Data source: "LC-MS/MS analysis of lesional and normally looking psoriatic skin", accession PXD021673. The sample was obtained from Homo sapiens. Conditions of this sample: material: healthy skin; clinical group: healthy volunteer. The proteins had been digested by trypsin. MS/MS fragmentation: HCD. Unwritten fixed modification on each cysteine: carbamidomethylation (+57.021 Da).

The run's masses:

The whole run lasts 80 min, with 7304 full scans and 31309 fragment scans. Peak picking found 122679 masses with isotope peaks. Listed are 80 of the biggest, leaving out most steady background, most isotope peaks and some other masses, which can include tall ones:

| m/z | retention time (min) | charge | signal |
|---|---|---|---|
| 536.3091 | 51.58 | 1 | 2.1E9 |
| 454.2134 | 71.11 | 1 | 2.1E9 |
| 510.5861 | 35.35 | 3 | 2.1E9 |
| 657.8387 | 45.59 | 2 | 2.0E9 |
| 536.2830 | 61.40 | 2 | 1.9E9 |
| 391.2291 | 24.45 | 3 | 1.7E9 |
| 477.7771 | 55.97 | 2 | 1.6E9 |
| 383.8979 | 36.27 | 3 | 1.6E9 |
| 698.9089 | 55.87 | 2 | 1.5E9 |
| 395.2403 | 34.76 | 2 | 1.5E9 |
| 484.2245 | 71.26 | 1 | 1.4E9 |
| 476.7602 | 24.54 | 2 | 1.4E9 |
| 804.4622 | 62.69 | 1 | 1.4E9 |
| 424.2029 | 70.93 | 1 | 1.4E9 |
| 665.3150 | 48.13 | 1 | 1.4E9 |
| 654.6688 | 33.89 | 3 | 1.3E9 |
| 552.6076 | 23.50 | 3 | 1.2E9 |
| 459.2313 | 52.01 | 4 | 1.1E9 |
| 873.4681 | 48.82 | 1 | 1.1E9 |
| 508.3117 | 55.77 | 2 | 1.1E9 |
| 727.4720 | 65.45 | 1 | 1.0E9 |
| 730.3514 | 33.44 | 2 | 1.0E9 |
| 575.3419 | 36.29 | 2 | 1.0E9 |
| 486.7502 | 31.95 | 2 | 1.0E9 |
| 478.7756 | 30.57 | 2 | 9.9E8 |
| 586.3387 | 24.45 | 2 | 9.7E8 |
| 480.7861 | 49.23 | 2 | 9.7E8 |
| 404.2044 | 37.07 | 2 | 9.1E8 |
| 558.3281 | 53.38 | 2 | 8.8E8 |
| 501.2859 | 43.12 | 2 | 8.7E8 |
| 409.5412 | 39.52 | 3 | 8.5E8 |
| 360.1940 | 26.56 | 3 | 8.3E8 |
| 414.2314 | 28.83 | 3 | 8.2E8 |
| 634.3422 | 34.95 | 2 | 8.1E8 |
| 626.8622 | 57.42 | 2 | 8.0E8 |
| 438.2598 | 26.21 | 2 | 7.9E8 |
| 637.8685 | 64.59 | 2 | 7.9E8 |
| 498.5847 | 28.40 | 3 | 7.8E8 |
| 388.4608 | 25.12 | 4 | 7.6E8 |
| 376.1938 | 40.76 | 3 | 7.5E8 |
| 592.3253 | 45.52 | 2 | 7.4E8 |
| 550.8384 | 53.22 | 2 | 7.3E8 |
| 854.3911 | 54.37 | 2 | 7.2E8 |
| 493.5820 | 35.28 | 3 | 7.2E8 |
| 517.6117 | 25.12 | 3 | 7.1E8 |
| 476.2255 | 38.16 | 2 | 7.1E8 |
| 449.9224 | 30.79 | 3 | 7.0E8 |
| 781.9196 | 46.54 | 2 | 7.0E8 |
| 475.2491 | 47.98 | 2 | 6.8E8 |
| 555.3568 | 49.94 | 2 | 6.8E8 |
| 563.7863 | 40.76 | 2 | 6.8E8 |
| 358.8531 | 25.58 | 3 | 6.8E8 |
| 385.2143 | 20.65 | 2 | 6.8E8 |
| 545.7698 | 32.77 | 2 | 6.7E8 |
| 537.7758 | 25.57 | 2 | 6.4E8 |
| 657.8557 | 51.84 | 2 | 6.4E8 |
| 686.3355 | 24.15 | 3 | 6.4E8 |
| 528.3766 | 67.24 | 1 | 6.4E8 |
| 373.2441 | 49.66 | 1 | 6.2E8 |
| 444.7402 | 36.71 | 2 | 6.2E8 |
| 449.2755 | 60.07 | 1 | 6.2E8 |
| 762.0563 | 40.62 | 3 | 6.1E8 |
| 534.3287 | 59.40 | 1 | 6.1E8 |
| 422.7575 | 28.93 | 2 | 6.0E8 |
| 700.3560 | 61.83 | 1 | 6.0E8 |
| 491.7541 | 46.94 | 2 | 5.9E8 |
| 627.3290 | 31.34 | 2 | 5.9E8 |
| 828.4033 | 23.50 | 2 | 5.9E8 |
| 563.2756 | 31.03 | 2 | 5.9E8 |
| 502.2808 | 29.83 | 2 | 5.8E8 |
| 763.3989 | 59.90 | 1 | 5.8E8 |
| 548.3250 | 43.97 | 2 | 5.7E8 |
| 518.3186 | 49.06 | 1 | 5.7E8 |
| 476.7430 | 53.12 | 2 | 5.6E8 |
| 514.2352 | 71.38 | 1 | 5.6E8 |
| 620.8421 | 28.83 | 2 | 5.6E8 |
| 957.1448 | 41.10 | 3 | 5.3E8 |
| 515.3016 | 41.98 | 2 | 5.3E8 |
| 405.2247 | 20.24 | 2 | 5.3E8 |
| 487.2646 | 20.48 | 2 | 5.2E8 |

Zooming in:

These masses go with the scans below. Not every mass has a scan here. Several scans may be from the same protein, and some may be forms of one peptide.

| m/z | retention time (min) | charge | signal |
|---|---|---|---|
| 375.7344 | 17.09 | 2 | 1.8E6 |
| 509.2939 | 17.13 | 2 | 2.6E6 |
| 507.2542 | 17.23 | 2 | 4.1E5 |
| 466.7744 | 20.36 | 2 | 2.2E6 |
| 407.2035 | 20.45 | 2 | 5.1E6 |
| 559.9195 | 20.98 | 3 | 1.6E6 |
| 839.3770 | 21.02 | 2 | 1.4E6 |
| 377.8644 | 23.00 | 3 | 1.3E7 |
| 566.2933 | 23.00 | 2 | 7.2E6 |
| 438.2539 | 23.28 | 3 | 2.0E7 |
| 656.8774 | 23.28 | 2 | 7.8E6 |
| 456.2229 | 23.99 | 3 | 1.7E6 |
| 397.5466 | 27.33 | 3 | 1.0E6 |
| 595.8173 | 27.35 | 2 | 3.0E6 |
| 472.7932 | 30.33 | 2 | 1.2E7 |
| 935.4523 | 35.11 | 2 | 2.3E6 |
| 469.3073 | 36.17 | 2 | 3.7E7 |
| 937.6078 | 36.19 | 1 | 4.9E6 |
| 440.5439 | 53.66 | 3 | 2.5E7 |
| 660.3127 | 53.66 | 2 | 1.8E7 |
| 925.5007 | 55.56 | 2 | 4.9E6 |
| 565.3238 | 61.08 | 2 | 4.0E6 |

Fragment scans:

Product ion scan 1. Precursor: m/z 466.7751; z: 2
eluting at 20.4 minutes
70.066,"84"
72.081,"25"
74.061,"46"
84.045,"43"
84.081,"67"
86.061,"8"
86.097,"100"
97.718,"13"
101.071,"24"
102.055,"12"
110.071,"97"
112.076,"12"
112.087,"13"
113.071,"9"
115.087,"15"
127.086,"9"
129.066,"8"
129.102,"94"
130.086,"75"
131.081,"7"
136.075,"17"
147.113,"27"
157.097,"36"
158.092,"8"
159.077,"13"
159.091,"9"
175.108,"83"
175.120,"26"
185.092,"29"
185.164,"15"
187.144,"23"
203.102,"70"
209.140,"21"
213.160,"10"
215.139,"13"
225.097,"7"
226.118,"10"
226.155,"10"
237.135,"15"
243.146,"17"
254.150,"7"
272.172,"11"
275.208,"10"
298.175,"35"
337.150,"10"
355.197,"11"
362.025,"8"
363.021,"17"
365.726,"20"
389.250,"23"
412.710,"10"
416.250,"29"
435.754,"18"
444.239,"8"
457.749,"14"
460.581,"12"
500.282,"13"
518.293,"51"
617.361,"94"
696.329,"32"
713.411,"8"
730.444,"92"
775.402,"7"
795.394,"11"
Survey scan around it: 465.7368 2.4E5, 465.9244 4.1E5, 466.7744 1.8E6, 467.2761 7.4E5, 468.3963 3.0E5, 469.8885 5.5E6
Match: TTLVENKK (prob. 99%)
Source protein: Large ribosomal subunit protein eL8 (RPL7A, P62424)
Fragment annotation:
70.066,"84" none
72.081,"25" immonium V
74.061,"46" a1
84.045,"43" immonium E-H2O
84.081,"67" immonium K-NH3
86.061,"8" none
86.097,"100" immonium L/I
97.718,"13" none
101.071,"24" none
102.055,"12" immonium E
110.071,"97" none
112.076,"12" none
112.087,"13" none
113.071,"9" none
115.087,"15" none
127.086,"9" none
129.066,"8" none
129.102,"94" y1-H2O
130.086,"75" y1-NH3
131.081,"7" none
136.075,"17" none
147.113,"27" y1
157.097,"36" none
158.092,"8" none
159.077,"13" none
159.091,"9" none
175.108,"83" a2
175.120,"26" none
185.092,"29" b2-H2O
185.164,"15" int(LV-CO)
187.144,"23" int(TL-CO)
203.102,"70" b2
209.140,"21" none
213.160,"10" int(LV)
215.139,"13" int(TL)
225.097,"7" none
226.118,"10" none
226.155,"10" none
237.135,"15" none
243.146,"17" int(NK)
254.150,"7" none
272.172,"11" none
275.208,"10" y2
298.175,"35" b3-H2O
337.150,"10" none
355.197,"11" none
362.025,"8" none
363.021,"17" none
365.726,"20" y6²⁺
389.250,"23" y3
412.710,"10" none
416.250,"29" y7²⁺
435.754,"18" none
444.239,"8" none
457.749,"14" none
460.581,"12" none
500.282,"13" y4-H2O
518.293,"51" y4
617.361,"94" y5
696.329,"32" none
713.411,"8" y6-NH3
730.444,"92" y6
775.402,"7" none
795.394,"11" none

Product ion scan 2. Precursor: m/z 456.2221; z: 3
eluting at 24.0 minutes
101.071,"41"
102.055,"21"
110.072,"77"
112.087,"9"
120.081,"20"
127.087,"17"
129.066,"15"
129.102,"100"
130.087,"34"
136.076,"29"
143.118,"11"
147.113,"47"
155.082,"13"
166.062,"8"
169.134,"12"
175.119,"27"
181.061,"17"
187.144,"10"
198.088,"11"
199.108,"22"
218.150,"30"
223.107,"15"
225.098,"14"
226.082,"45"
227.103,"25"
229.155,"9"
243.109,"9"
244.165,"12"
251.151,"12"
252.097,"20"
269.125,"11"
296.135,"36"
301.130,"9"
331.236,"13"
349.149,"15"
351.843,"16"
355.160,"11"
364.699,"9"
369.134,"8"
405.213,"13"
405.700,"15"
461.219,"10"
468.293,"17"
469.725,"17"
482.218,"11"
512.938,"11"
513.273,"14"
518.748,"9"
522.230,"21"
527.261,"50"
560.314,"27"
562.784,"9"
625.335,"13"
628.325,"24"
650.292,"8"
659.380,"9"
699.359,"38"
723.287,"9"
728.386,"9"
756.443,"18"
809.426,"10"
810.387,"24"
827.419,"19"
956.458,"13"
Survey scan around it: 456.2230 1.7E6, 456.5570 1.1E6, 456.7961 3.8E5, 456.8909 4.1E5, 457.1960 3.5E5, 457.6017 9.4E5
Match: QNAPEQACHLAK (prob. 99%)
Source protein: 14-3-3 protein gamma (YWHAG, P61981)
Fragment annotation:
101.071,"41" a1
102.055,"21" immonium E
110.072,"77" immonium H
112.087,"9" none
120.081,"20" none
127.087,"17" none
129.066,"15" none
129.102,"100" y1-H2O
130.087,"34" y1-NH3
136.076,"29" none
143.118,"11" none
147.113,"47" y1
155.082,"13" none
166.062,"8" none
169.134,"12" none
175.119,"27" none
181.061,"17" none
187.144,"10" none
198.088,"11" none
199.108,"22" int(PE-CO)
218.150,"30" y2
223.107,"15" none
225.098,"14" b2-H2O
226.082,"45" b2-NH3
227.103,"25" int(PE)
229.155,"9" none
243.109,"9" b2
244.165,"12" none
251.151,"12" int(HL)
252.097,"20" none
269.125,"11" none
296.135,"36" b3-H2O
301.130,"9" none
331.236,"13" y3
349.149,"15" none
351.843,"16" y9³⁺
355.160,"11" int(PEQ)
364.699,"9" none
369.134,"8" int(ACH)
405.213,"13" none
405.700,"15" y7-NH3²⁺
461.219,"10" none
468.293,"17" y4
469.725,"17" y8-H2O²⁺
482.218,"11" int(ACHL)
512.938,"11" none
513.273,"14" none
518.748,"9" y9-NH3²⁺
522.230,"21" b5-H2O
527.261,"50" y9²⁺
560.314,"27" none
562.784,"9" y10²⁺
625.335,"13" none
628.325,"24" y5
650.292,"8" b6-H2O
659.380,"9" none
699.359,"38" y6
723.287,"9" int(PEQACH)
728.386,"9" none
756.443,"18" none
809.426,"10" none
810.387,"24" y7-NH3
827.419,"19" y7
956.458,"13" y8

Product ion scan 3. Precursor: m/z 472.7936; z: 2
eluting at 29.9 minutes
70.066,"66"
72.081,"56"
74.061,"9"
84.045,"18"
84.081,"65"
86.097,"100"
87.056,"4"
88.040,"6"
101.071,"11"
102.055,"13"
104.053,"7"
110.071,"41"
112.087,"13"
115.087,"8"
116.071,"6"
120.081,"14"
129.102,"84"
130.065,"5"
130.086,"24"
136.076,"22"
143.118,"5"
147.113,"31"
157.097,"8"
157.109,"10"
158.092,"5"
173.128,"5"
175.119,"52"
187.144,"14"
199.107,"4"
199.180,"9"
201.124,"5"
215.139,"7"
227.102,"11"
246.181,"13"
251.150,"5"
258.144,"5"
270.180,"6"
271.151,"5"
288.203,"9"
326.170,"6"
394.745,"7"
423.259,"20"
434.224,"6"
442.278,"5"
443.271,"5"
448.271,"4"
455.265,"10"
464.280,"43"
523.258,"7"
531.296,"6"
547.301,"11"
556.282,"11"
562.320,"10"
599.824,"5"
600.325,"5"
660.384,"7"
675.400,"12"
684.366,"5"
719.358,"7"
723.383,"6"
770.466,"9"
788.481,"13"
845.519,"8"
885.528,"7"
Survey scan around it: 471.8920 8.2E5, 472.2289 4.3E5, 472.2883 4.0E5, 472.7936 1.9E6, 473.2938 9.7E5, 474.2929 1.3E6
Match: VGLLKEASK (prob. 99%)
Source protein: D-3-phosphoglycerate dehydrogenase (PHGDH, O43175)
Fragment annotation:
70.066,"66" none
72.081,"56" immonium V
74.061,"9" none
84.045,"18" immonium E-H2O
84.081,"65" immonium K-NH3
86.097,"100" immonium L/I
87.056,"4" none
88.040,"6" none
101.071,"11" none
102.055,"13" immonium E
104.053,"7" none
110.071,"41" none
112.087,"13" none
115.087,"8" none
116.071,"6" none
120.081,"14" none
129.102,"84" a2
130.065,"5" none
130.086,"24" y1-NH3
136.076,"22" none
143.118,"5" none
147.113,"31" y1
157.097,"8" b2
157.109,"10" none
158.092,"5" none
173.128,"5" none
175.119,"52" none
187.144,"14" none
199.107,"4" none
199.180,"9" none
201.124,"5" none
215.139,"7" none
227.102,"11" none
246.181,"13" none
251.150,"5" none
258.144,"5" int(KE)
270.180,"6" b3
271.151,"5" none
288.203,"9" none
326.170,"6" none
394.745,"7" y7²⁺
423.259,"20" y8²⁺
434.224,"6" y4
442.278,"5" none
443.271,"5" none
448.271,"4" none
455.265,"10" none
464.280,"43" prec-NH3²⁺
523.258,"7" none
531.296,"6" none
547.301,"11" none
556.282,"11" none
562.320,"10" y5
599.824,"5" none
600.325,"5" none
660.384,"7" none
675.400,"12" y6
684.366,"5" none
719.358,"7" none
723.383,"6" none
770.466,"9" y7-H2O
788.481,"13" y7
845.519,"8" y8
885.528,"7" none

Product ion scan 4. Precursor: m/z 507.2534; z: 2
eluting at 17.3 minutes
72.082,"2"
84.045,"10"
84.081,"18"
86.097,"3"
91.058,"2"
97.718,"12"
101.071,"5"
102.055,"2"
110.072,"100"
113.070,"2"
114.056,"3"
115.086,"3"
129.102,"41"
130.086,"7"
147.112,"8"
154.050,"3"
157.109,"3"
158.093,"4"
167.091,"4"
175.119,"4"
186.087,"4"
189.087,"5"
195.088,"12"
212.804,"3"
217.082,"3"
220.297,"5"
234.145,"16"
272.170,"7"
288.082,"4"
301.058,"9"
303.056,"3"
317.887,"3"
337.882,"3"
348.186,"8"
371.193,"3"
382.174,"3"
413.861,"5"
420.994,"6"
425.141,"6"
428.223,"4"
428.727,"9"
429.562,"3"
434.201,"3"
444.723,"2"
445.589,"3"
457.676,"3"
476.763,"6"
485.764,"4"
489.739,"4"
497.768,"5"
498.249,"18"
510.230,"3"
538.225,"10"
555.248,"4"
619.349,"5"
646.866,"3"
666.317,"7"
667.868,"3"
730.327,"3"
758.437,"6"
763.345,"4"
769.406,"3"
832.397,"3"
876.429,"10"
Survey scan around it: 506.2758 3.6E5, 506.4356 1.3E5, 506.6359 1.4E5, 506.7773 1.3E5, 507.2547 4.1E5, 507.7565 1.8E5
Match: HGDDLKNSK (prob. 99%)
Source protein: Keratin, type II cytoskeletal 1b (KRT77, Q7Z794) (or a close relative)
Fragment annotation:
72.082,"2" none
84.045,"10" none
84.081,"18" immonium K-NH3
86.097,"3" immonium L/I
91.058,"2" none
97.718,"12" none
101.071,"5" none
102.055,"2" none
110.072,"100" immonium H
113.070,"2" none
114.056,"3" none
115.086,"3" none
129.102,"41" y1-H2O
130.086,"7" y1-NH3
147.112,"8" y1
154.050,"3" none
157.109,"3" none
158.093,"4" none
167.091,"4" a2
175.119,"4" none
186.087,"4" none
189.087,"5" none
195.088,"12" b2
212.804,"3" none
217.082,"3" none
220.297,"5" none
234.145,"16" y2
272.170,"7" none
288.082,"4" int(GDD)
301.058,"9" none
303.056,"3" none
317.887,"3" none
337.882,"3" none
348.186,"8" y3
371.193,"3" none
382.174,"3" b7-NH3²⁺
413.861,"5" none
420.994,"6" none
425.141,"6" b4
428.223,"4" none
428.727,"9" none
429.562,"3" none
434.201,"3" b8²⁺
444.723,"2" none
445.589,"3" none
457.676,"3" none
476.763,"6" none
485.764,"4" none
489.739,"4" none
497.768,"5" none
498.249,"18" prec-H2O²⁺
510.230,"3" a5
538.225,"10" b5
555.248,"4" none
619.349,"5" none
646.866,"3" none
666.317,"7" b6
667.868,"3" none
730.327,"3" none
758.437,"6" none
763.345,"4" none
769.406,"3" none
832.397,"3" none
876.429,"10" none

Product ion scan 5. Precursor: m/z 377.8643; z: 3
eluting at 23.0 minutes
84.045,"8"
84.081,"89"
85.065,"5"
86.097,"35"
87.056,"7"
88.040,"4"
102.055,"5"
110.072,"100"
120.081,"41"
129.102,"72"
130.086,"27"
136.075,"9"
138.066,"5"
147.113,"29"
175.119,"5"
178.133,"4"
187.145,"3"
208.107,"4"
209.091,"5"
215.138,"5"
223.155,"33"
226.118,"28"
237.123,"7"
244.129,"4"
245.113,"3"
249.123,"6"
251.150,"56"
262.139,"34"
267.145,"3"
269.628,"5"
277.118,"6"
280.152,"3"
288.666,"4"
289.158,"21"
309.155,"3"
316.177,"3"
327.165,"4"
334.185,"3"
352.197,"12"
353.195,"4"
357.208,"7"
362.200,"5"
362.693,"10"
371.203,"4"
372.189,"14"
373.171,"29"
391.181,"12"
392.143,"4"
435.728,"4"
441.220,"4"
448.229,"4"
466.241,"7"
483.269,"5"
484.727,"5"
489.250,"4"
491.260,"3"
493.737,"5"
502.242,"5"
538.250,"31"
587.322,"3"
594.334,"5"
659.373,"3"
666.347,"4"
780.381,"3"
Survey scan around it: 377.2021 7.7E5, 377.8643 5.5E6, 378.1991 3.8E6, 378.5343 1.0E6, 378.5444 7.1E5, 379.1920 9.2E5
Match: HLTNKFEDK (prob. 99%)
Source protein: Protein disulfide-isomerase A3 (PDIA3, P30101)
Fragment annotation:
84.045,"8" immonium E-H2O
84.081,"89" immonium K-NH3
85.065,"5" none
86.097,"35" immonium L/I
87.056,"7" immonium N
88.040,"4" immonium D
102.055,"5" immonium E
110.072,"100" immonium H
120.081,"41" immonium F
129.102,"72" y1-H2O
130.086,"27" y1-NH3
136.075,"9" none
138.066,"5" none
147.113,"29" y1
175.119,"5" none
178.133,"4" none
187.145,"3" int(LT-CO)
208.107,"4" none
209.091,"5" none
215.138,"5" int(LT)
223.155,"33" a2
226.118,"28" none
237.123,"7" none
244.129,"4" y2-H2O
245.113,"3" y2-NH3
249.123,"6" int(FE-CO)
251.150,"56" b2
262.139,"34" y2
267.145,"3" none
269.628,"5" y4²⁺
277.118,"6" int(FE)
280.152,"3" none
288.666,"4" b5-H2O²⁺
289.158,"21" b5-NH3²⁺
309.155,"3" none
316.177,"3" none
327.165,"4" none
334.185,"3" b3-H2O
352.197,"12" b3
353.195,"4" none
357.208,"7" none
362.200,"5" b6-H2O²⁺
362.693,"10" b6-NH3²⁺
371.203,"4" b6²⁺
372.189,"14" prec-NH3³⁺
373.171,"29" y3-H2O
391.181,"12" y3
392.143,"4" int(FED)
435.728,"4" b7²⁺
441.220,"4" y7²⁺
448.229,"4" b4-H2O
466.241,"7" b4
483.269,"5" none
484.727,"5" b8-NH3²⁺
489.250,"4" y8-NH3²⁺
491.260,"3" int(TNKF)
493.737,"5" none
502.242,"5" none
538.250,"31" y4
587.322,"3" none
594.334,"5" b5
659.373,"3" none
666.347,"4" y5
780.381,"3" y6

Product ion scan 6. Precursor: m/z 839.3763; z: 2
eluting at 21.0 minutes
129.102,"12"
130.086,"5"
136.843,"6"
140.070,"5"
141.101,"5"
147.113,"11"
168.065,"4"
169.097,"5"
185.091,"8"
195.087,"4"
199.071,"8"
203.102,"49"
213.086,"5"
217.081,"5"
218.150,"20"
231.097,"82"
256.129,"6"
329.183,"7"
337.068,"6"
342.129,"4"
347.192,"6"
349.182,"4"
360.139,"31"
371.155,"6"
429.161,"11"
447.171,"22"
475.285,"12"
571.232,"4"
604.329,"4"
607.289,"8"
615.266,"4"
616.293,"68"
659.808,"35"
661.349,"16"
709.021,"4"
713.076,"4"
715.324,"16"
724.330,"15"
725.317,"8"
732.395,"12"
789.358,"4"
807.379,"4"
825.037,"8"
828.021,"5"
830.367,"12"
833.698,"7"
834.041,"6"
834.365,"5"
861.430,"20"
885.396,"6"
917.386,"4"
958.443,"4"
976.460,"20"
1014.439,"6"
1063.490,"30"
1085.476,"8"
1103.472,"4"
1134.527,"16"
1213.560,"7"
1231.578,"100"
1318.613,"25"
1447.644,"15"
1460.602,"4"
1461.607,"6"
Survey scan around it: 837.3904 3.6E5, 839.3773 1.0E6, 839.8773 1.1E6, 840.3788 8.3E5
Match: TEESPASDEAGEKEAK (prob. 99%)
Source protein: Non-histone chromosomal protein HMG-14 (HMGN1, P05114)
Fragment annotation:
129.102,"12" y1-H2O
130.086,"5" y1-NH3
136.843,"6" none
140.070,"5" none
141.101,"5" int(PA-CO)
147.113,"11" y1
168.065,"4" none
169.097,"5" int(PA)
185.091,"8" int(SP)
195.087,"4" none
199.071,"8" int(ES-H2O)
203.102,"49" a2
213.086,"5" b2-H2O
217.081,"5" int(ES)
218.150,"20" y2
231.097,"82" b2
256.129,"6" int(SPA)
329.183,"7" y3-H2O
337.068,"6" none
342.129,"4" b3-H2O
347.192,"6" y3
349.182,"4" none
360.139,"31" b3
371.155,"6" int(PASD)
429.161,"11" b4-H2O
447.171,"22" b4
475.285,"12" y4
571.232,"4" int(PASDEA)
604.329,"4" y5
607.289,"8" y12-H2O²⁺
615.266,"4" b6
616.293,"68" y12²⁺
659.808,"35" y13²⁺
661.349,"16" y6
709.021,"4" none
713.076,"4" none
715.324,"16" y14-H2O²⁺
724.330,"15" y14²⁺
725.317,"8" none
732.395,"12" y7
789.358,"4" none
807.379,"4" none
825.037,"8" none
828.021,"5" none
830.367,"12" prec-H2O²⁺
833.698,"7" none
834.041,"6" none
834.365,"5" none
861.430,"20" y8
885.396,"6" none
917.386,"4" none
958.443,"4" y9-H2O
976.460,"20" y9
1014.439,"6" none
1063.490,"30" y10
1085.476,"8" none
1103.472,"4" none
1134.527,"16" y11
1213.560,"7" y12-H2O
1231.578,"100" y12
1318.613,"25" y13
1447.644,"15" y14
1460.602,"4" b14
1461.607,"6" b14 M+1

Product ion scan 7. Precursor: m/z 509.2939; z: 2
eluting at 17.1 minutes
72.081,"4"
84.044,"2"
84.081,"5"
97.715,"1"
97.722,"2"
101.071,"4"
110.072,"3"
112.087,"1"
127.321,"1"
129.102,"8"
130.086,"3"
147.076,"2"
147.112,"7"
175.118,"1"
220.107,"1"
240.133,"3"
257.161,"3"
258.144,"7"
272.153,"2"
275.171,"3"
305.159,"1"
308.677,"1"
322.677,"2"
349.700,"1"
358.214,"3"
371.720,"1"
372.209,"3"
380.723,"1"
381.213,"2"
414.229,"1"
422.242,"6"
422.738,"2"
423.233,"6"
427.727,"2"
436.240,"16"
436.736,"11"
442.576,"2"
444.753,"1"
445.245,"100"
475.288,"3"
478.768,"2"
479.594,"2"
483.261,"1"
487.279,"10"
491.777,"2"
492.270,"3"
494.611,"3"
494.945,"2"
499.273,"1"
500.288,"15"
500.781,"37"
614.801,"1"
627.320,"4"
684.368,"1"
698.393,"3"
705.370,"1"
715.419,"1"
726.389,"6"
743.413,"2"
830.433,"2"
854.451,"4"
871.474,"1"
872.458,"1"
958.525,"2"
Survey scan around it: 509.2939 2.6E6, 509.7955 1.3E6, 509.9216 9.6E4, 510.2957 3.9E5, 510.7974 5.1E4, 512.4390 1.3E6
Match: RRTETVQK (prob. 99%)
Source protein: Chloride intracellular channel protein 1 (CLIC1, O00299)
Fragment annotation:
72.081,"4" immonium V
84.044,"2" immonium E-H2O
84.081,"5" immonium K-NH3
97.715,"1" none
97.722,"2" none
101.071,"4" immonium Q
110.072,"3" none
112.087,"1" immonium R-NH3
127.321,"1" none
129.102,"8" y1-H2O
130.086,"3" y1-NH3
147.076,"2" none
147.112,"7" y1
175.118,"1" none
220.107,"1" none
240.133,"3" none
257.161,"3" y2-H2O
258.144,"7" y2-NH3
272.153,"2" b4²⁺
275.171,"3" y2
305.159,"1" none
308.677,"1" none
322.677,"2" b5²⁺
349.700,"1" none
358.214,"3" none
371.720,"1" none
372.209,"3" b6²⁺
380.723,"1" none
381.213,"2" none
414.229,"1" none
422.242,"6" y7-H2O²⁺
422.738,"2" none
423.233,"6" none
427.727,"2" b7-NH3²⁺
436.240,"16" b7²⁺
436.736,"11" none
442.576,"2" none
444.753,"1" none
445.245,"100" none
475.288,"3" y4
478.768,"2" none
479.594,"2" none
483.261,"1" none
487.279,"10" none
491.777,"2" none
492.270,"3" none
494.611,"3" none
494.945,"2" none
499.273,"1" none
500.288,"15" prec-H2O²⁺
500.781,"37" prec-NH3²⁺
614.801,"1" none
627.320,"4" b5-NH3
684.368,"1" none
698.393,"3" none
705.370,"1" y6
715.419,"1" a6
726.389,"6" b6-NH3
743.413,"2" b6
830.433,"2" none
854.451,"4" b7-NH3
871.474,"1" b7
872.458,"1" none
958.525,"2" none

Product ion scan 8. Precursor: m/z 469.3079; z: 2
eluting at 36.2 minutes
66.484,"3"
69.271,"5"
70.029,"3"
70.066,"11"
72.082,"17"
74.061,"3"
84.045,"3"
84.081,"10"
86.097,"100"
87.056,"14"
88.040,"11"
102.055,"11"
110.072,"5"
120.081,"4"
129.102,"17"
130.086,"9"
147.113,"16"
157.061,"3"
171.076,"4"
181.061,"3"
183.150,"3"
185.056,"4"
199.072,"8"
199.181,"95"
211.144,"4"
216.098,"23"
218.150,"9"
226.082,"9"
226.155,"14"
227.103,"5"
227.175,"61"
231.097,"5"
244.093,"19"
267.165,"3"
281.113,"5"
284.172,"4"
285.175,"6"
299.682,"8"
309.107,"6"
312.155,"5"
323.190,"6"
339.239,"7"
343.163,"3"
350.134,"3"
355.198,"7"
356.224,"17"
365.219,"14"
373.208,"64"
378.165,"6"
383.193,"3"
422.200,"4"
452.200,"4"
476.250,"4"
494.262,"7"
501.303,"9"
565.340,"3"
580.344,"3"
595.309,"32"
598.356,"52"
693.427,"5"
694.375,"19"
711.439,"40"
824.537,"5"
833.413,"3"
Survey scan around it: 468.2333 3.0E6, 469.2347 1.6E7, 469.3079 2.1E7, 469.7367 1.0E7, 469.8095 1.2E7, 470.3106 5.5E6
Match: LILPKPEK (prob. 99%)
Source protein: Antithrombin-III (SERPINC1, P01008)
Fragment annotation:
66.484,"3" none
69.271,"5" none
70.029,"3" none
70.066,"11" immonium P
72.082,"17" none
74.061,"3" none
84.045,"3" immonium E-H2O
84.081,"10" immonium K-NH3
86.097,"100" immonium L/I
87.056,"14" none
88.040,"11" none
102.055,"11" immonium E
110.072,"5" none
120.081,"4" none
129.102,"17" y1-H2O
130.086,"9" y1-NH3
147.113,"16" y1
157.061,"3" none
171.076,"4" none
181.061,"3" none
183.150,"3" int(LP-CO)
185.056,"4" none
199.072,"8" none
199.181,"95" a2
211.144,"4" int(LP)
216.098,"23" none
218.150,"9" none
226.082,"9" none
226.155,"14" int(PK)
227.103,"5" int(PE)
227.175,"61" b2
231.097,"5" none
244.093,"19" none
267.165,"3" none
281.113,"5" none
284.172,"4" none
285.175,"6" none
299.682,"8" y5²⁺
309.107,"6" none
312.155,"5" none
323.190,"6" none
339.239,"7" int(LPK)
343.163,"3" none
350.134,"3" none
355.198,"7" y3-H2O
356.224,"17" y6²⁺
365.219,"14" none
373.208,"64" y3
378.165,"6" none
383.193,"3" none
422.200,"4" none
452.200,"4" none
476.250,"4" none
494.262,"7" none
501.303,"9" y4
565.340,"3" none
580.344,"3" y5-H2O
595.309,"32" none
598.356,"52" y5
693.427,"5" y6-H2O
694.375,"19" none
711.439,"40" y6
824.537,"5" none
833.413,"3" none

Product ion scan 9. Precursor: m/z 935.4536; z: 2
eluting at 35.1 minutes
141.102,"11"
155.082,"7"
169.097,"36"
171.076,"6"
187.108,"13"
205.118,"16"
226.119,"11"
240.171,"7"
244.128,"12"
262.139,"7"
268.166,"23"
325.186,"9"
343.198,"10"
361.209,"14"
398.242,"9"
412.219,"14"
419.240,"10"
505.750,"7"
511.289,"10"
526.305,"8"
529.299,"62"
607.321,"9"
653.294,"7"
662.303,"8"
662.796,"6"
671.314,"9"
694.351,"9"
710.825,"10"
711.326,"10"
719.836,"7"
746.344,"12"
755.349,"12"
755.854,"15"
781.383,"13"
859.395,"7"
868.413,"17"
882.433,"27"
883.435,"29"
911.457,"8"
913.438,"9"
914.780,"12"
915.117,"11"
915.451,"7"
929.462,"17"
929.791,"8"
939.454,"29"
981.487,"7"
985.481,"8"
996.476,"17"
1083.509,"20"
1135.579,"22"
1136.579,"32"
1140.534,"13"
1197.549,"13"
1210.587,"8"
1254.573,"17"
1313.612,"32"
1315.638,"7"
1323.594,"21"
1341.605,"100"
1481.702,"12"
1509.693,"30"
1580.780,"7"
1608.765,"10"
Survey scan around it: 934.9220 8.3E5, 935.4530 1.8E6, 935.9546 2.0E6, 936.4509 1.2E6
Match: RVYSTSSSAGSGGGSPAVGSV (prob. 99%)
Source protein: Keratin, type II cytoskeletal 1b (KRT77, Q7Z794) (or a close relative)
Fragment annotation:
141.102,"11" int(PA-CO)
155.082,"7" none
169.097,"36" int(PA)
171.076,"6" none
187.108,"13" y2-H2O
205.118,"16" y2
226.119,"11" none
240.171,"7" none
244.128,"12" y3-H2O
262.139,"7" y3
268.166,"23" int(PAV)
325.186,"9" int(PAVG)
343.198,"10" y4-H2O
361.209,"14" y4
398.242,"9" none
412.219,"14" int(PAVGS)
419.240,"10" b3
505.750,"7" none
511.289,"10" y6-H2O
526.305,"8" none
529.299,"62" y6
607.321,"9" b5
653.294,"7" none
662.303,"8" b15-H2O²⁺
662.796,"6" b15-NH3²⁺
671.314,"9" none
694.351,"9" b6
710.825,"10" b16-H2O²⁺
711.326,"10" b16-NH3²⁺
719.836,"7" b16²⁺
746.344,"12" b17-H2O²⁺
755.349,"12" b17²⁺
755.854,"15" b17²⁺ M+1
781.383,"13" b7
859.395,"7" none
868.413,"17" b8
882.433,"27" none
883.435,"29" none
911.457,"8" a9
913.438,"9" y12-H2O
914.780,"12" none
915.117,"11" none
915.451,"7" none
929.462,"17" none
929.791,"8" none
939.454,"29" b9
981.487,"7" none
985.481,"8" none
996.476,"17" b10
1083.509,"20" b11
1135.579,"22" none
1136.579,"32" none
1140.534,"13" b12
1197.549,"13" b13
1210.587,"8" none
1254.573,"17" b14
1313.612,"32" a15
1315.638,"7" none
1323.594,"21" b15-H2O
1341.605,"100" b15
1481.702,"12" a17
1509.693,"30" b17
1580.780,"7" none
1608.765,"10" b18

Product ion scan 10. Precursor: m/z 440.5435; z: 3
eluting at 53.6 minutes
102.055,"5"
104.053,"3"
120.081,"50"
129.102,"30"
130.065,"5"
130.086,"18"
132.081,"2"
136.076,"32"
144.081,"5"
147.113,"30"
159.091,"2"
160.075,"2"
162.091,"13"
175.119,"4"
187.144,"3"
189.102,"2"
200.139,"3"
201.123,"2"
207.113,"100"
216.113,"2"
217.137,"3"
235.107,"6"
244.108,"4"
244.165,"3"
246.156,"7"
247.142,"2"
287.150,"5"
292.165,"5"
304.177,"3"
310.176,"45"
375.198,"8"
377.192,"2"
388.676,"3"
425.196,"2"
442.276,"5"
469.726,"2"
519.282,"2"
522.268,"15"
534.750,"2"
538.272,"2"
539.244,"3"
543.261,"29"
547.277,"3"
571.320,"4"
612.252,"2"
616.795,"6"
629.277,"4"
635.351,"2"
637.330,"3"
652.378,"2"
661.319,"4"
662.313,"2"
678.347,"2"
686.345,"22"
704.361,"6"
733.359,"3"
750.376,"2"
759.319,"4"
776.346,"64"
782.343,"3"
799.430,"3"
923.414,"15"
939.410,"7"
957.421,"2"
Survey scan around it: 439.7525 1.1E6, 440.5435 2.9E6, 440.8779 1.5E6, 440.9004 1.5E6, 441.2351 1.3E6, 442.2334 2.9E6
Match: SFFRGWNDYK (prob. 99%)
Source protein: Microfibril-associated glycoprotein 4 (MFAP4, P55083)
Fragment annotation:
102.055,"5" none
104.053,"3" none
120.081,"50" immonium F
129.102,"30" y1-H2O
130.065,"5" none
130.086,"18" y1-NH3
132.081,"2" none
136.076,"32" immonium Y
144.081,"5" none
147.113,"30" y1
159.091,"2" immonium W
160.075,"2" none
162.091,"13" none
175.119,"4" none
187.144,"3" none
189.102,"2" none
200.139,"3" none
201.123,"2" none
207.113,"100" a2
216.113,"2" int(GW-CO)
217.137,"3" none
235.107,"6" b2
244.108,"4" int(GW)
244.165,"3" none
246.156,"7" none
247.142,"2" none
287.150,"5" none
292.165,"5" y2-H2O
304.177,"3" int(FR)
310.176,"45" y2
375.198,"8" none
377.192,"2" none
388.676,"3" none
425.196,"2" none
442.276,"5" none
469.726,"2" y7²⁺
519.282,"2" none
522.268,"15" none
534.750,"2" y8-NH3²⁺
538.272,"2" b4
539.244,"3" y4
543.261,"29" y8²⁺
547.277,"3" int(FRGW)
571.320,"4" none
612.252,"2" none
616.795,"6" y9²⁺
629.277,"4" none
635.351,"2" none
637.330,"3" none
652.378,"2" none
661.319,"4" none
662.313,"2" none
678.347,"2" none
686.345,"22" none
704.361,"6" none
733.359,"3" none
750.376,"2" none
759.319,"4" none
776.346,"64" none
782.343,"3" y6
799.430,"3" none
923.414,"15" none
939.410,"7" none
957.421,"2" none

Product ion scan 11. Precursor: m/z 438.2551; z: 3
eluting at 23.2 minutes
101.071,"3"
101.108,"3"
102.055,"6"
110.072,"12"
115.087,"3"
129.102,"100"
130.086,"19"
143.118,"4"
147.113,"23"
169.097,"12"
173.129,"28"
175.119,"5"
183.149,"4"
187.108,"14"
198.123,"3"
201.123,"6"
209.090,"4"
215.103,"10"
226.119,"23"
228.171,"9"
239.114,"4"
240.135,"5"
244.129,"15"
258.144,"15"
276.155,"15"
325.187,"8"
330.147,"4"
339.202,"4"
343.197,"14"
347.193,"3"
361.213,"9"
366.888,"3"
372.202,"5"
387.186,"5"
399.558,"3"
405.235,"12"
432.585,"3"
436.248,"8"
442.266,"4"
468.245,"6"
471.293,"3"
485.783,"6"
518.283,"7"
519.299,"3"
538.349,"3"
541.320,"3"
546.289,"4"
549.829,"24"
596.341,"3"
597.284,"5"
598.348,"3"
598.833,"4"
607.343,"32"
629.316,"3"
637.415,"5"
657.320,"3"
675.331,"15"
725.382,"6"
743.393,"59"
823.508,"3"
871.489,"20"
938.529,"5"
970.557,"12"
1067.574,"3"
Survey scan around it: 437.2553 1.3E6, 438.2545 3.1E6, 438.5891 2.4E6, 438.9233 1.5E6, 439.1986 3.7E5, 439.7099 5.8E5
Match: VDKVKPQLEEK (prob. 99%)
Source protein: Cystatin-A (CSTA, P01040)
Fragment annotation:
101.071,"3" immonium Q
101.108,"3" immonium K
102.055,"6" immonium E
110.072,"12" none
115.087,"3" none
129.102,"100" y1-H2O
130.086,"19" y1-NH3
143.118,"4" none
147.113,"23" y1
169.097,"12" none
173.129,"28" none
175.119,"5" none
183.149,"4" none
187.108,"14" a2
198.123,"3" int(PQ-CO)
201.123,"6" none
209.090,"4" none
215.103,"10" b2
226.119,"23" int(PQ)
228.171,"9" int(KV)
239.114,"4" none
240.135,"5" none
244.129,"15" int(DK)
258.144,"15" y2-H2O
276.155,"15" y2
325.187,"8" b3-H2O
330.147,"4" none
339.202,"4" int(PQL)
343.197,"14" b3
347.193,"3" none
361.213,"9" none
366.888,"3" y9³⁺
372.202,"5" y6²⁺
387.186,"5" y3-H2O
399.558,"3" none
405.235,"12" none
432.585,"3" none
436.248,"8" y7²⁺
442.266,"4" b4
468.245,"6" int(PQLE)
471.293,"3" int(DKVK)
485.783,"6" y8²⁺
518.283,"7" y4
519.299,"3" b9²⁺
538.349,"3" none
541.320,"3" y9-NH3²⁺
546.289,"4" none
549.829,"24" y9²⁺
596.341,"3" none
597.284,"5" int(PQLEE)
598.348,"3" none
598.833,"4" y10-NH3²⁺
607.343,"32" y10²⁺
629.316,"3" y5-NH3
637.415,"5" none
657.320,"3" none
675.331,"15" none
725.382,"6" y6-H2O
743.393,"59" y6
823.508,"3" none
871.489,"20" y7
938.529,"5" none
970.557,"12" y8
1067.574,"3" none

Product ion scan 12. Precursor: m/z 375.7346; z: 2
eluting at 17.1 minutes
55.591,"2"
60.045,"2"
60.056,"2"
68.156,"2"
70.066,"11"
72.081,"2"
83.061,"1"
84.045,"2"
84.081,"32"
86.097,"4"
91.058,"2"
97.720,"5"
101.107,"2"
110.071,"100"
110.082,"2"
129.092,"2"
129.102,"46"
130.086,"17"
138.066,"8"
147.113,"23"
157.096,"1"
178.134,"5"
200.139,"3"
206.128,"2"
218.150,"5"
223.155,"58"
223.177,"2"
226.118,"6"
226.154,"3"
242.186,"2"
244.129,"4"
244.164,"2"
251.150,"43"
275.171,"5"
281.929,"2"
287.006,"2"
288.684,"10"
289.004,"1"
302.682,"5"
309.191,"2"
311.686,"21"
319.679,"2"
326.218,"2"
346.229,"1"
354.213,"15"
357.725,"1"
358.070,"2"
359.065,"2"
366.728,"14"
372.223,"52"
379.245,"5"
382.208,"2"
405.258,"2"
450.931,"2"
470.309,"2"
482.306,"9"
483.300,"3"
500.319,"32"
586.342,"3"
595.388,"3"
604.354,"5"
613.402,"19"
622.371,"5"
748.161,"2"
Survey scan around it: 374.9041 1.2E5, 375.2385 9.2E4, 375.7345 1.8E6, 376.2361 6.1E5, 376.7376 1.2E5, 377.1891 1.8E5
Match: HIKPGAK (prob. 99%)
Source protein: rRNA 2'-O-methyltransferase fibrillarin (FBL, P22087)
Fragment annotation:
55.591,"2" none
60.045,"2" none
60.056,"2" none
68.156,"2" none
70.066,"11" immonium P
72.081,"2" none
83.061,"1" none
84.045,"2" none
84.081,"32" immonium K-NH3
86.097,"4" immonium L/I
91.058,"2" none
97.720,"5" none
101.107,"2" immonium K
110.071,"100" immonium H
110.082,"2" none
129.092,"2" none
129.102,"46" y1-H2O
130.086,"17" y1-NH3
138.066,"8" none
147.113,"23" y1
157.096,"1" none
178.134,"5" none
200.139,"3" y2-H2O
206.128,"2" none
218.150,"5" y2
223.155,"58" a2
223.177,"2" none
226.118,"6" int(PGA)
226.154,"3" int(KP)
242.186,"2" int(IK)
244.129,"4" none
244.164,"2" none
251.150,"43" b2
275.171,"5" y3
281.929,"2" none
287.006,"2" none
288.684,"10" none
289.004,"1" none
302.682,"5" b6²⁺
309.191,"2" none
311.686,"21" none
319.679,"2" none
326.218,"2" none
346.229,"1" none
354.213,"15" y4-H2O
357.725,"1" none
358.070,"2" none
359.065,"2" none
366.728,"14" prec-H2O²⁺
372.223,"52" y4
379.245,"5" b3
382.208,"2" none
405.258,"2" none
450.931,"2" none
470.309,"2" none
482.306,"9" none
483.300,"3" none
500.319,"32" y5
586.342,"3" b6-H2O
595.388,"3" none
604.354,"5" b6
613.402,"19" y6
622.371,"5" none
748.161,"2" none

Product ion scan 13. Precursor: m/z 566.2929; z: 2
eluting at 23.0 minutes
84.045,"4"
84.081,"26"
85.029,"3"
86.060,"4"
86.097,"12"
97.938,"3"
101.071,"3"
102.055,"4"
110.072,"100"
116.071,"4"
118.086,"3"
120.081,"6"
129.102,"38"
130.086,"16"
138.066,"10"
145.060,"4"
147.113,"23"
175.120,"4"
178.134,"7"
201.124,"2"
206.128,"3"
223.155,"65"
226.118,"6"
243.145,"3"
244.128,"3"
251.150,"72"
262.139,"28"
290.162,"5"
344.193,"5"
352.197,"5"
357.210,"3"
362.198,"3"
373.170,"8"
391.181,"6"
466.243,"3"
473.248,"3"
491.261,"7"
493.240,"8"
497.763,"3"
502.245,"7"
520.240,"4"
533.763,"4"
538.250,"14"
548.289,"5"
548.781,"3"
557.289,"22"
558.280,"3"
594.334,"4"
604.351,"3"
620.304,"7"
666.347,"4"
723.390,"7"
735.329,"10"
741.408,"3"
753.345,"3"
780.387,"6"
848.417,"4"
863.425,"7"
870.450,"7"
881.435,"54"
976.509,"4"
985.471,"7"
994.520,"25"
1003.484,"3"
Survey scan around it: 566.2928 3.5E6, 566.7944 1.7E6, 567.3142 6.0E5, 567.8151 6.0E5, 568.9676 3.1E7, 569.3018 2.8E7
The same neutral mass as scan 5, in a different charge state and at about the same time. The peaks in common include that scan's b4, b5, y1, y2, y3, y4, y5 and y6.
Match: HLTNKFEDK (prob. 99%)
Source protein: Protein disulfide-isomerase A3 (PDIA3, P30101)
Fragment annotation:
84.045,"4" immonium E-H2O
84.081,"26" immonium K-NH3
85.029,"3" none
86.060,"4" none
86.097,"12" immonium L/I
97.938,"3" none
101.071,"3" none
102.055,"4" immonium E
110.072,"100" immonium H
116.071,"4" none
118.086,"3" none
120.081,"6" immonium F
129.102,"38" y1-H2O
130.086,"16" y1-NH3
138.066,"10" none
145.060,"4" none
147.113,"23" y1
175.120,"4" none
178.134,"7" none
201.124,"2" none
206.128,"3" none
223.155,"65" a2
226.118,"6" none
243.145,"3" int(NK)
244.128,"3" y2-H2O
251.150,"72" b2
262.139,"28" y2
290.162,"5" none
344.193,"5" int(TNK)
352.197,"5" b3
357.210,"3" none
362.198,"3" b6-H2O²⁺
373.170,"8" y3-H2O
391.181,"6" y3
466.243,"3" b4
473.248,"3" none
491.261,"7" int(TNKF)
493.240,"8" b8²⁺
497.763,"3" y8²⁺
502.245,"7" none
520.240,"4" y4-H2O
533.763,"4" none
538.250,"14" y4
548.289,"5" none
548.781,"3" none
557.289,"22" prec-H2O²⁺
558.280,"3" none
594.334,"4" b5
604.351,"3" none
620.304,"7" none
666.347,"4" y5
723.390,"7" b6-H2O
735.329,"10" none
741.408,"3" b6
753.345,"3" none
780.387,"6" y6
848.417,"4" none
863.425,"7" y7-H2O
870.450,"7" b7
881.435,"54" y7
976.509,"4" y8-H2O
985.471,"7" b8
994.520,"25" y8
1003.484,"3" none

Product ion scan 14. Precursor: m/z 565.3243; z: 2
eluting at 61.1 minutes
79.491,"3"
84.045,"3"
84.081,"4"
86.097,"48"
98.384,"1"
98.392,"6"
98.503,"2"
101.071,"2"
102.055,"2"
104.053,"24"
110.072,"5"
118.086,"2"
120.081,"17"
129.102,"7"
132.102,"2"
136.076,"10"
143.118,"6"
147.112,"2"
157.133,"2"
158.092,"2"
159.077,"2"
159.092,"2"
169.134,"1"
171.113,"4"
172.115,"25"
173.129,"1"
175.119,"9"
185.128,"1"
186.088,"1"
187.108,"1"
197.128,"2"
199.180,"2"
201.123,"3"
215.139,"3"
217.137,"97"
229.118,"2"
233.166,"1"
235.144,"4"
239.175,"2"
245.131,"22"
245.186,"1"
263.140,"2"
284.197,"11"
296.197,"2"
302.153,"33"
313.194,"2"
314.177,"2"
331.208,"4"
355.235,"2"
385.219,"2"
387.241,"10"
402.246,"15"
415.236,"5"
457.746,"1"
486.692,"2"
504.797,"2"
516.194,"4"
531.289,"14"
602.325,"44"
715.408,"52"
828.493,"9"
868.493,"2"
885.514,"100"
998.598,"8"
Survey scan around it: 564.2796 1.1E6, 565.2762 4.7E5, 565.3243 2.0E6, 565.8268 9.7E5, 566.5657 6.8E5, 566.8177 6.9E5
Match: MIGLLAEAGVR (prob. 99%)
Source protein: D-3-phosphoglycerate dehydrogenase (PHGDH, O43175)
Fragment annotation:
79.491,"3" none
84.045,"3" immonium E-H2O
84.081,"4" none
86.097,"48" immonium L/I
98.384,"1" none
98.392,"6" none
98.503,"2" none
101.071,"2" none
102.055,"2" immonium E
104.053,"24" immonium M
110.072,"5" none
118.086,"2" none
120.081,"17" none
129.102,"7" none
132.102,"2" none
136.076,"10" none
143.118,"6" int(IG-CO)
147.112,"2" none
157.133,"2" int(LA-CO)
158.092,"2" y1-NH3
159.077,"2" none
159.092,"2" none
169.134,"1" none
171.113,"4" int(IG)
172.115,"25" none
173.129,"1" none
175.119,"9" y1
185.128,"1" int(LA)
186.088,"1" none
187.108,"1" none
197.128,"2" none
199.180,"2" none
201.123,"3" none
215.139,"3" none
217.137,"97" a2
229.118,"2" none
233.166,"1" none
235.144,"4" none
239.175,"2" none
245.131,"22" b2
245.186,"1" none
263.140,"2" none
284.197,"11" int(IGL)
296.197,"2" none
302.153,"33" b3
313.194,"2" none
314.177,"2" none
331.208,"4" y3
355.235,"2" int(GLLA)
385.219,"2" y4-NH3
387.241,"10" a4
402.246,"15" y4
415.236,"5" b4
457.746,"1" none
486.692,"2" none
504.797,"2" none
516.194,"4" none
531.289,"14" y5
602.325,"44" y6
715.408,"52" y7
828.493,"9" y8
868.493,"2" y9-NH3
885.514,"100" y9
998.598,"8" y10

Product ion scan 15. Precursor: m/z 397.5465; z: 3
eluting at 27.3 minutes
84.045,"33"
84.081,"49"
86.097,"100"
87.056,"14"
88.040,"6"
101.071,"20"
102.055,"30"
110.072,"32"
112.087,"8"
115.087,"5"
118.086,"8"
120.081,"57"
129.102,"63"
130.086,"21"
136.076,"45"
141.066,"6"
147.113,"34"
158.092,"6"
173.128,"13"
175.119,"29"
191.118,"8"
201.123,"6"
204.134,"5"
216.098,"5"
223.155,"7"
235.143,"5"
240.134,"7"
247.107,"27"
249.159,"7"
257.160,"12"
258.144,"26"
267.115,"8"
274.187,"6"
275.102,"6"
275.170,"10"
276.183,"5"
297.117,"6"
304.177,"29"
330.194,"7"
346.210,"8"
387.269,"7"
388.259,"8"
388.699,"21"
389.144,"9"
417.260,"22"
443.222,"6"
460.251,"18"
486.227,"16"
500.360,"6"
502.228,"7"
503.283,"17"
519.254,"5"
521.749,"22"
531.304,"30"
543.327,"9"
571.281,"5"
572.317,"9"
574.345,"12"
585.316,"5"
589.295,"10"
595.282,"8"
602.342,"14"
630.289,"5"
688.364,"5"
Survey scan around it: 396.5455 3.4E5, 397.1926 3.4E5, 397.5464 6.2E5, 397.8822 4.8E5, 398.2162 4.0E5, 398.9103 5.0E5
Match: RFLNAENAQK (prob. 99%)
Source protein: Ran-specific GTPase-activating protein (RANBP1, P43487)
Fragment annotation:
84.045,"33" immonium E-H2O
84.081,"49" immonium K-NH3
86.097,"100" immonium L/I
87.056,"14" immonium N
88.040,"6" none
101.071,"20" immonium Q
102.055,"30" immonium E
110.072,"32" none
112.087,"8" immonium R-NH3
115.087,"5" none
118.086,"8" none
120.081,"57" immonium F
129.102,"63" y1-H2O
130.086,"21" y1-NH3
136.076,"45" none
141.066,"6" none
147.113,"34" y1
158.092,"6" none
173.128,"13" none
175.119,"29" none
191.118,"8" none
201.123,"6" none
204.134,"5" none
216.098,"5" none
223.155,"7" none
235.143,"5" none
240.134,"7" none
247.107,"27" none
249.159,"7" none
257.160,"12" y2-H2O
258.144,"26" y2-NH3
267.115,"8" none
274.187,"6" none
275.102,"6" none
275.170,"10" y2
276.183,"5" a2
297.117,"6" none
304.177,"29" b2
330.194,"7" none
346.210,"8" y3
387.269,"7" none
388.259,"8" none
388.699,"21" none
389.144,"9" none
417.260,"22" b3
443.222,"6" y4-NH3
460.251,"18" y4
486.227,"16" none
500.360,"6" none
502.228,"7" none
503.283,"17" none
519.254,"5" none
521.749,"22" none
531.304,"30" b4
543.327,"9" none
571.281,"5" y5-H2O
572.317,"9" none
574.345,"12" a5
585.316,"5" b5-NH3
589.295,"10" y5
595.282,"8" none
602.342,"14" b5
630.289,"5" none
688.364,"5" none

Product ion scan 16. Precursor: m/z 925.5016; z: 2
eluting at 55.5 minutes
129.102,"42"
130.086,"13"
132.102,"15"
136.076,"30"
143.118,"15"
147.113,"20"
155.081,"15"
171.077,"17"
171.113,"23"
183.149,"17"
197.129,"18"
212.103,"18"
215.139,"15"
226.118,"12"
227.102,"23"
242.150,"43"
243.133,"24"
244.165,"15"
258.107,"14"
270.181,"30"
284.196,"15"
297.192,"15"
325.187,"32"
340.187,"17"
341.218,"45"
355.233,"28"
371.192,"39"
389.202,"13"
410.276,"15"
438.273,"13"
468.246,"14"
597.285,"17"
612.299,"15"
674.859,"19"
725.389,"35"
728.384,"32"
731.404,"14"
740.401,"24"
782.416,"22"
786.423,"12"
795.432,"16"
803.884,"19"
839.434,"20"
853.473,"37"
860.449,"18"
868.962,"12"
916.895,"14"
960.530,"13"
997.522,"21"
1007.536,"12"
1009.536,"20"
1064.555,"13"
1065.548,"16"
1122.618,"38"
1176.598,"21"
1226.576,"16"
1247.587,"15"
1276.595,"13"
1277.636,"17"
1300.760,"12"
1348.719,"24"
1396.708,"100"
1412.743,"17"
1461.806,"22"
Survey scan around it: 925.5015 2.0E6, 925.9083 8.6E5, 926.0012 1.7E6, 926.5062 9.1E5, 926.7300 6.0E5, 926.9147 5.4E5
Match: IPGGLSEAKPATPEIQEI (prob. 99%)
Source protein: Cystatin-A (CSTA, P01040)
Fragment annotation:
129.102,"42" none
130.086,"13" none
132.102,"15" y1
136.076,"30" none
143.118,"15" none
147.113,"20" none
155.081,"15" none
171.077,"17" none
171.113,"23" none
183.149,"17" a2
197.129,"18" none
212.103,"18" int(PGG)
215.139,"15" none
226.118,"12" none
227.102,"23" none
242.150,"43" none
243.133,"24" y2-H2O
244.165,"15" none
258.107,"14" none
270.181,"30" none
284.196,"15" none
297.192,"15" a4
325.187,"32" b4
340.187,"17" int(PEI)
341.218,"45" none
355.233,"28" none
371.192,"39" y3-H2O
389.202,"13" y3
410.276,"15" a5
438.273,"13" b5
468.246,"14" int(PEIQ)
597.285,"17" none
612.299,"15" none
674.859,"19" b14²⁺
725.389,"35" b8
728.384,"32" y6
731.404,"14" b15²⁺
740.401,"24" none
782.416,"22" none
786.423,"12" b16-H2O²⁺
795.432,"16" b16²⁺
803.884,"19" none
839.434,"20" none
853.473,"37" b9
860.449,"18" y17-NH3²⁺
868.962,"12" y17²⁺
916.895,"14" none
960.530,"13" none
997.522,"21" y9
1007.536,"12" none
1009.536,"20" none
1064.555,"13" none
1065.548,"16" none
1122.618,"38" b12
1176.598,"21" none
1226.576,"16" none
1247.587,"15" none
1276.595,"13" none
1277.636,"17" none
1300.760,"12" none
1348.719,"24" b14
1396.708,"100" none
1412.743,"17" y13
1461.806,"22" b15

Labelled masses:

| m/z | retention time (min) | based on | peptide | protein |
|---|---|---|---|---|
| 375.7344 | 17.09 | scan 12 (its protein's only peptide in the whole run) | HIKPGAK | FBL (rests on one peptide) |
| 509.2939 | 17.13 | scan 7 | RRTETVQK | CLIC1 |
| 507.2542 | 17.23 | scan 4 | HGDDLKNSK | KRT77 (or a close relative) |
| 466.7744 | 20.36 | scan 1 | TTLVENKK | RPL7A |
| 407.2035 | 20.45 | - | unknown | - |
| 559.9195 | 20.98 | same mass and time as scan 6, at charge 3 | TEESPASDEAGEKEAK | HMGN1 |
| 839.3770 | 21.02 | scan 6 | TEESPASDEAGEKEAK | HMGN1 |
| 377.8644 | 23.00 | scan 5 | HLTNKFEDK | PDIA3 |
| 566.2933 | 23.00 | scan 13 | HLTNKFEDK | PDIA3 |
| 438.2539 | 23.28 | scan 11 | VDKVKPQLEEK | CSTA |
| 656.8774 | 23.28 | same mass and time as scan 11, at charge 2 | VDKVKPQLEEK | CSTA |
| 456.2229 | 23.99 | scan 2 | QNAPEQACHLAK | YWHAG |
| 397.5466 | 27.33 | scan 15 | RFLNAENAQK | RANBP1 |
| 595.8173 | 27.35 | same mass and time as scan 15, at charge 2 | RFLNAENAQK | RANBP1 |
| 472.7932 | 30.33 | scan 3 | VGLLKEASK | PHGDH |
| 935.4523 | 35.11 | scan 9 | RVYSTSSSAGSGGGSPAVGSV | KRT77 (or a close relative) |
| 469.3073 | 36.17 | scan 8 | LILPKPEK | SERPINC1 |
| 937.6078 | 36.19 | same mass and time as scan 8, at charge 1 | LILPKPEK | SERPINC1 |
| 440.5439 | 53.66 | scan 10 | SFFRGWNDYK | MFAP4 |
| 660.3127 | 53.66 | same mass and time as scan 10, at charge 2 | SFFRGWNDYK | MFAP4 |
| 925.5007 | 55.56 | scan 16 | IPGGLSEAKPATPEIQEI | CSTA |
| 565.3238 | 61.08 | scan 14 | MIGLLAEAGVR | PHGDH |

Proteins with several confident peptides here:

- Scans 3 and 14: 2 peptides of D-3-phosphoglycerate dehydrogenase (PHGDH, O43175). These scans cover residues 376-384 and 481-491 of its 533 residues.
- Scans 4 and 9: 2 peptides of Keratin, type II cytoskeletal 1b (KRT77, Q7Z794). These scans cover residues 17-37 and 371-379 of its 578 residues.
- Scans 11 and 16: 2 peptides of Cystatin-A (CSTA, P01040). These scans cover residues 2-30 of its 98 residues.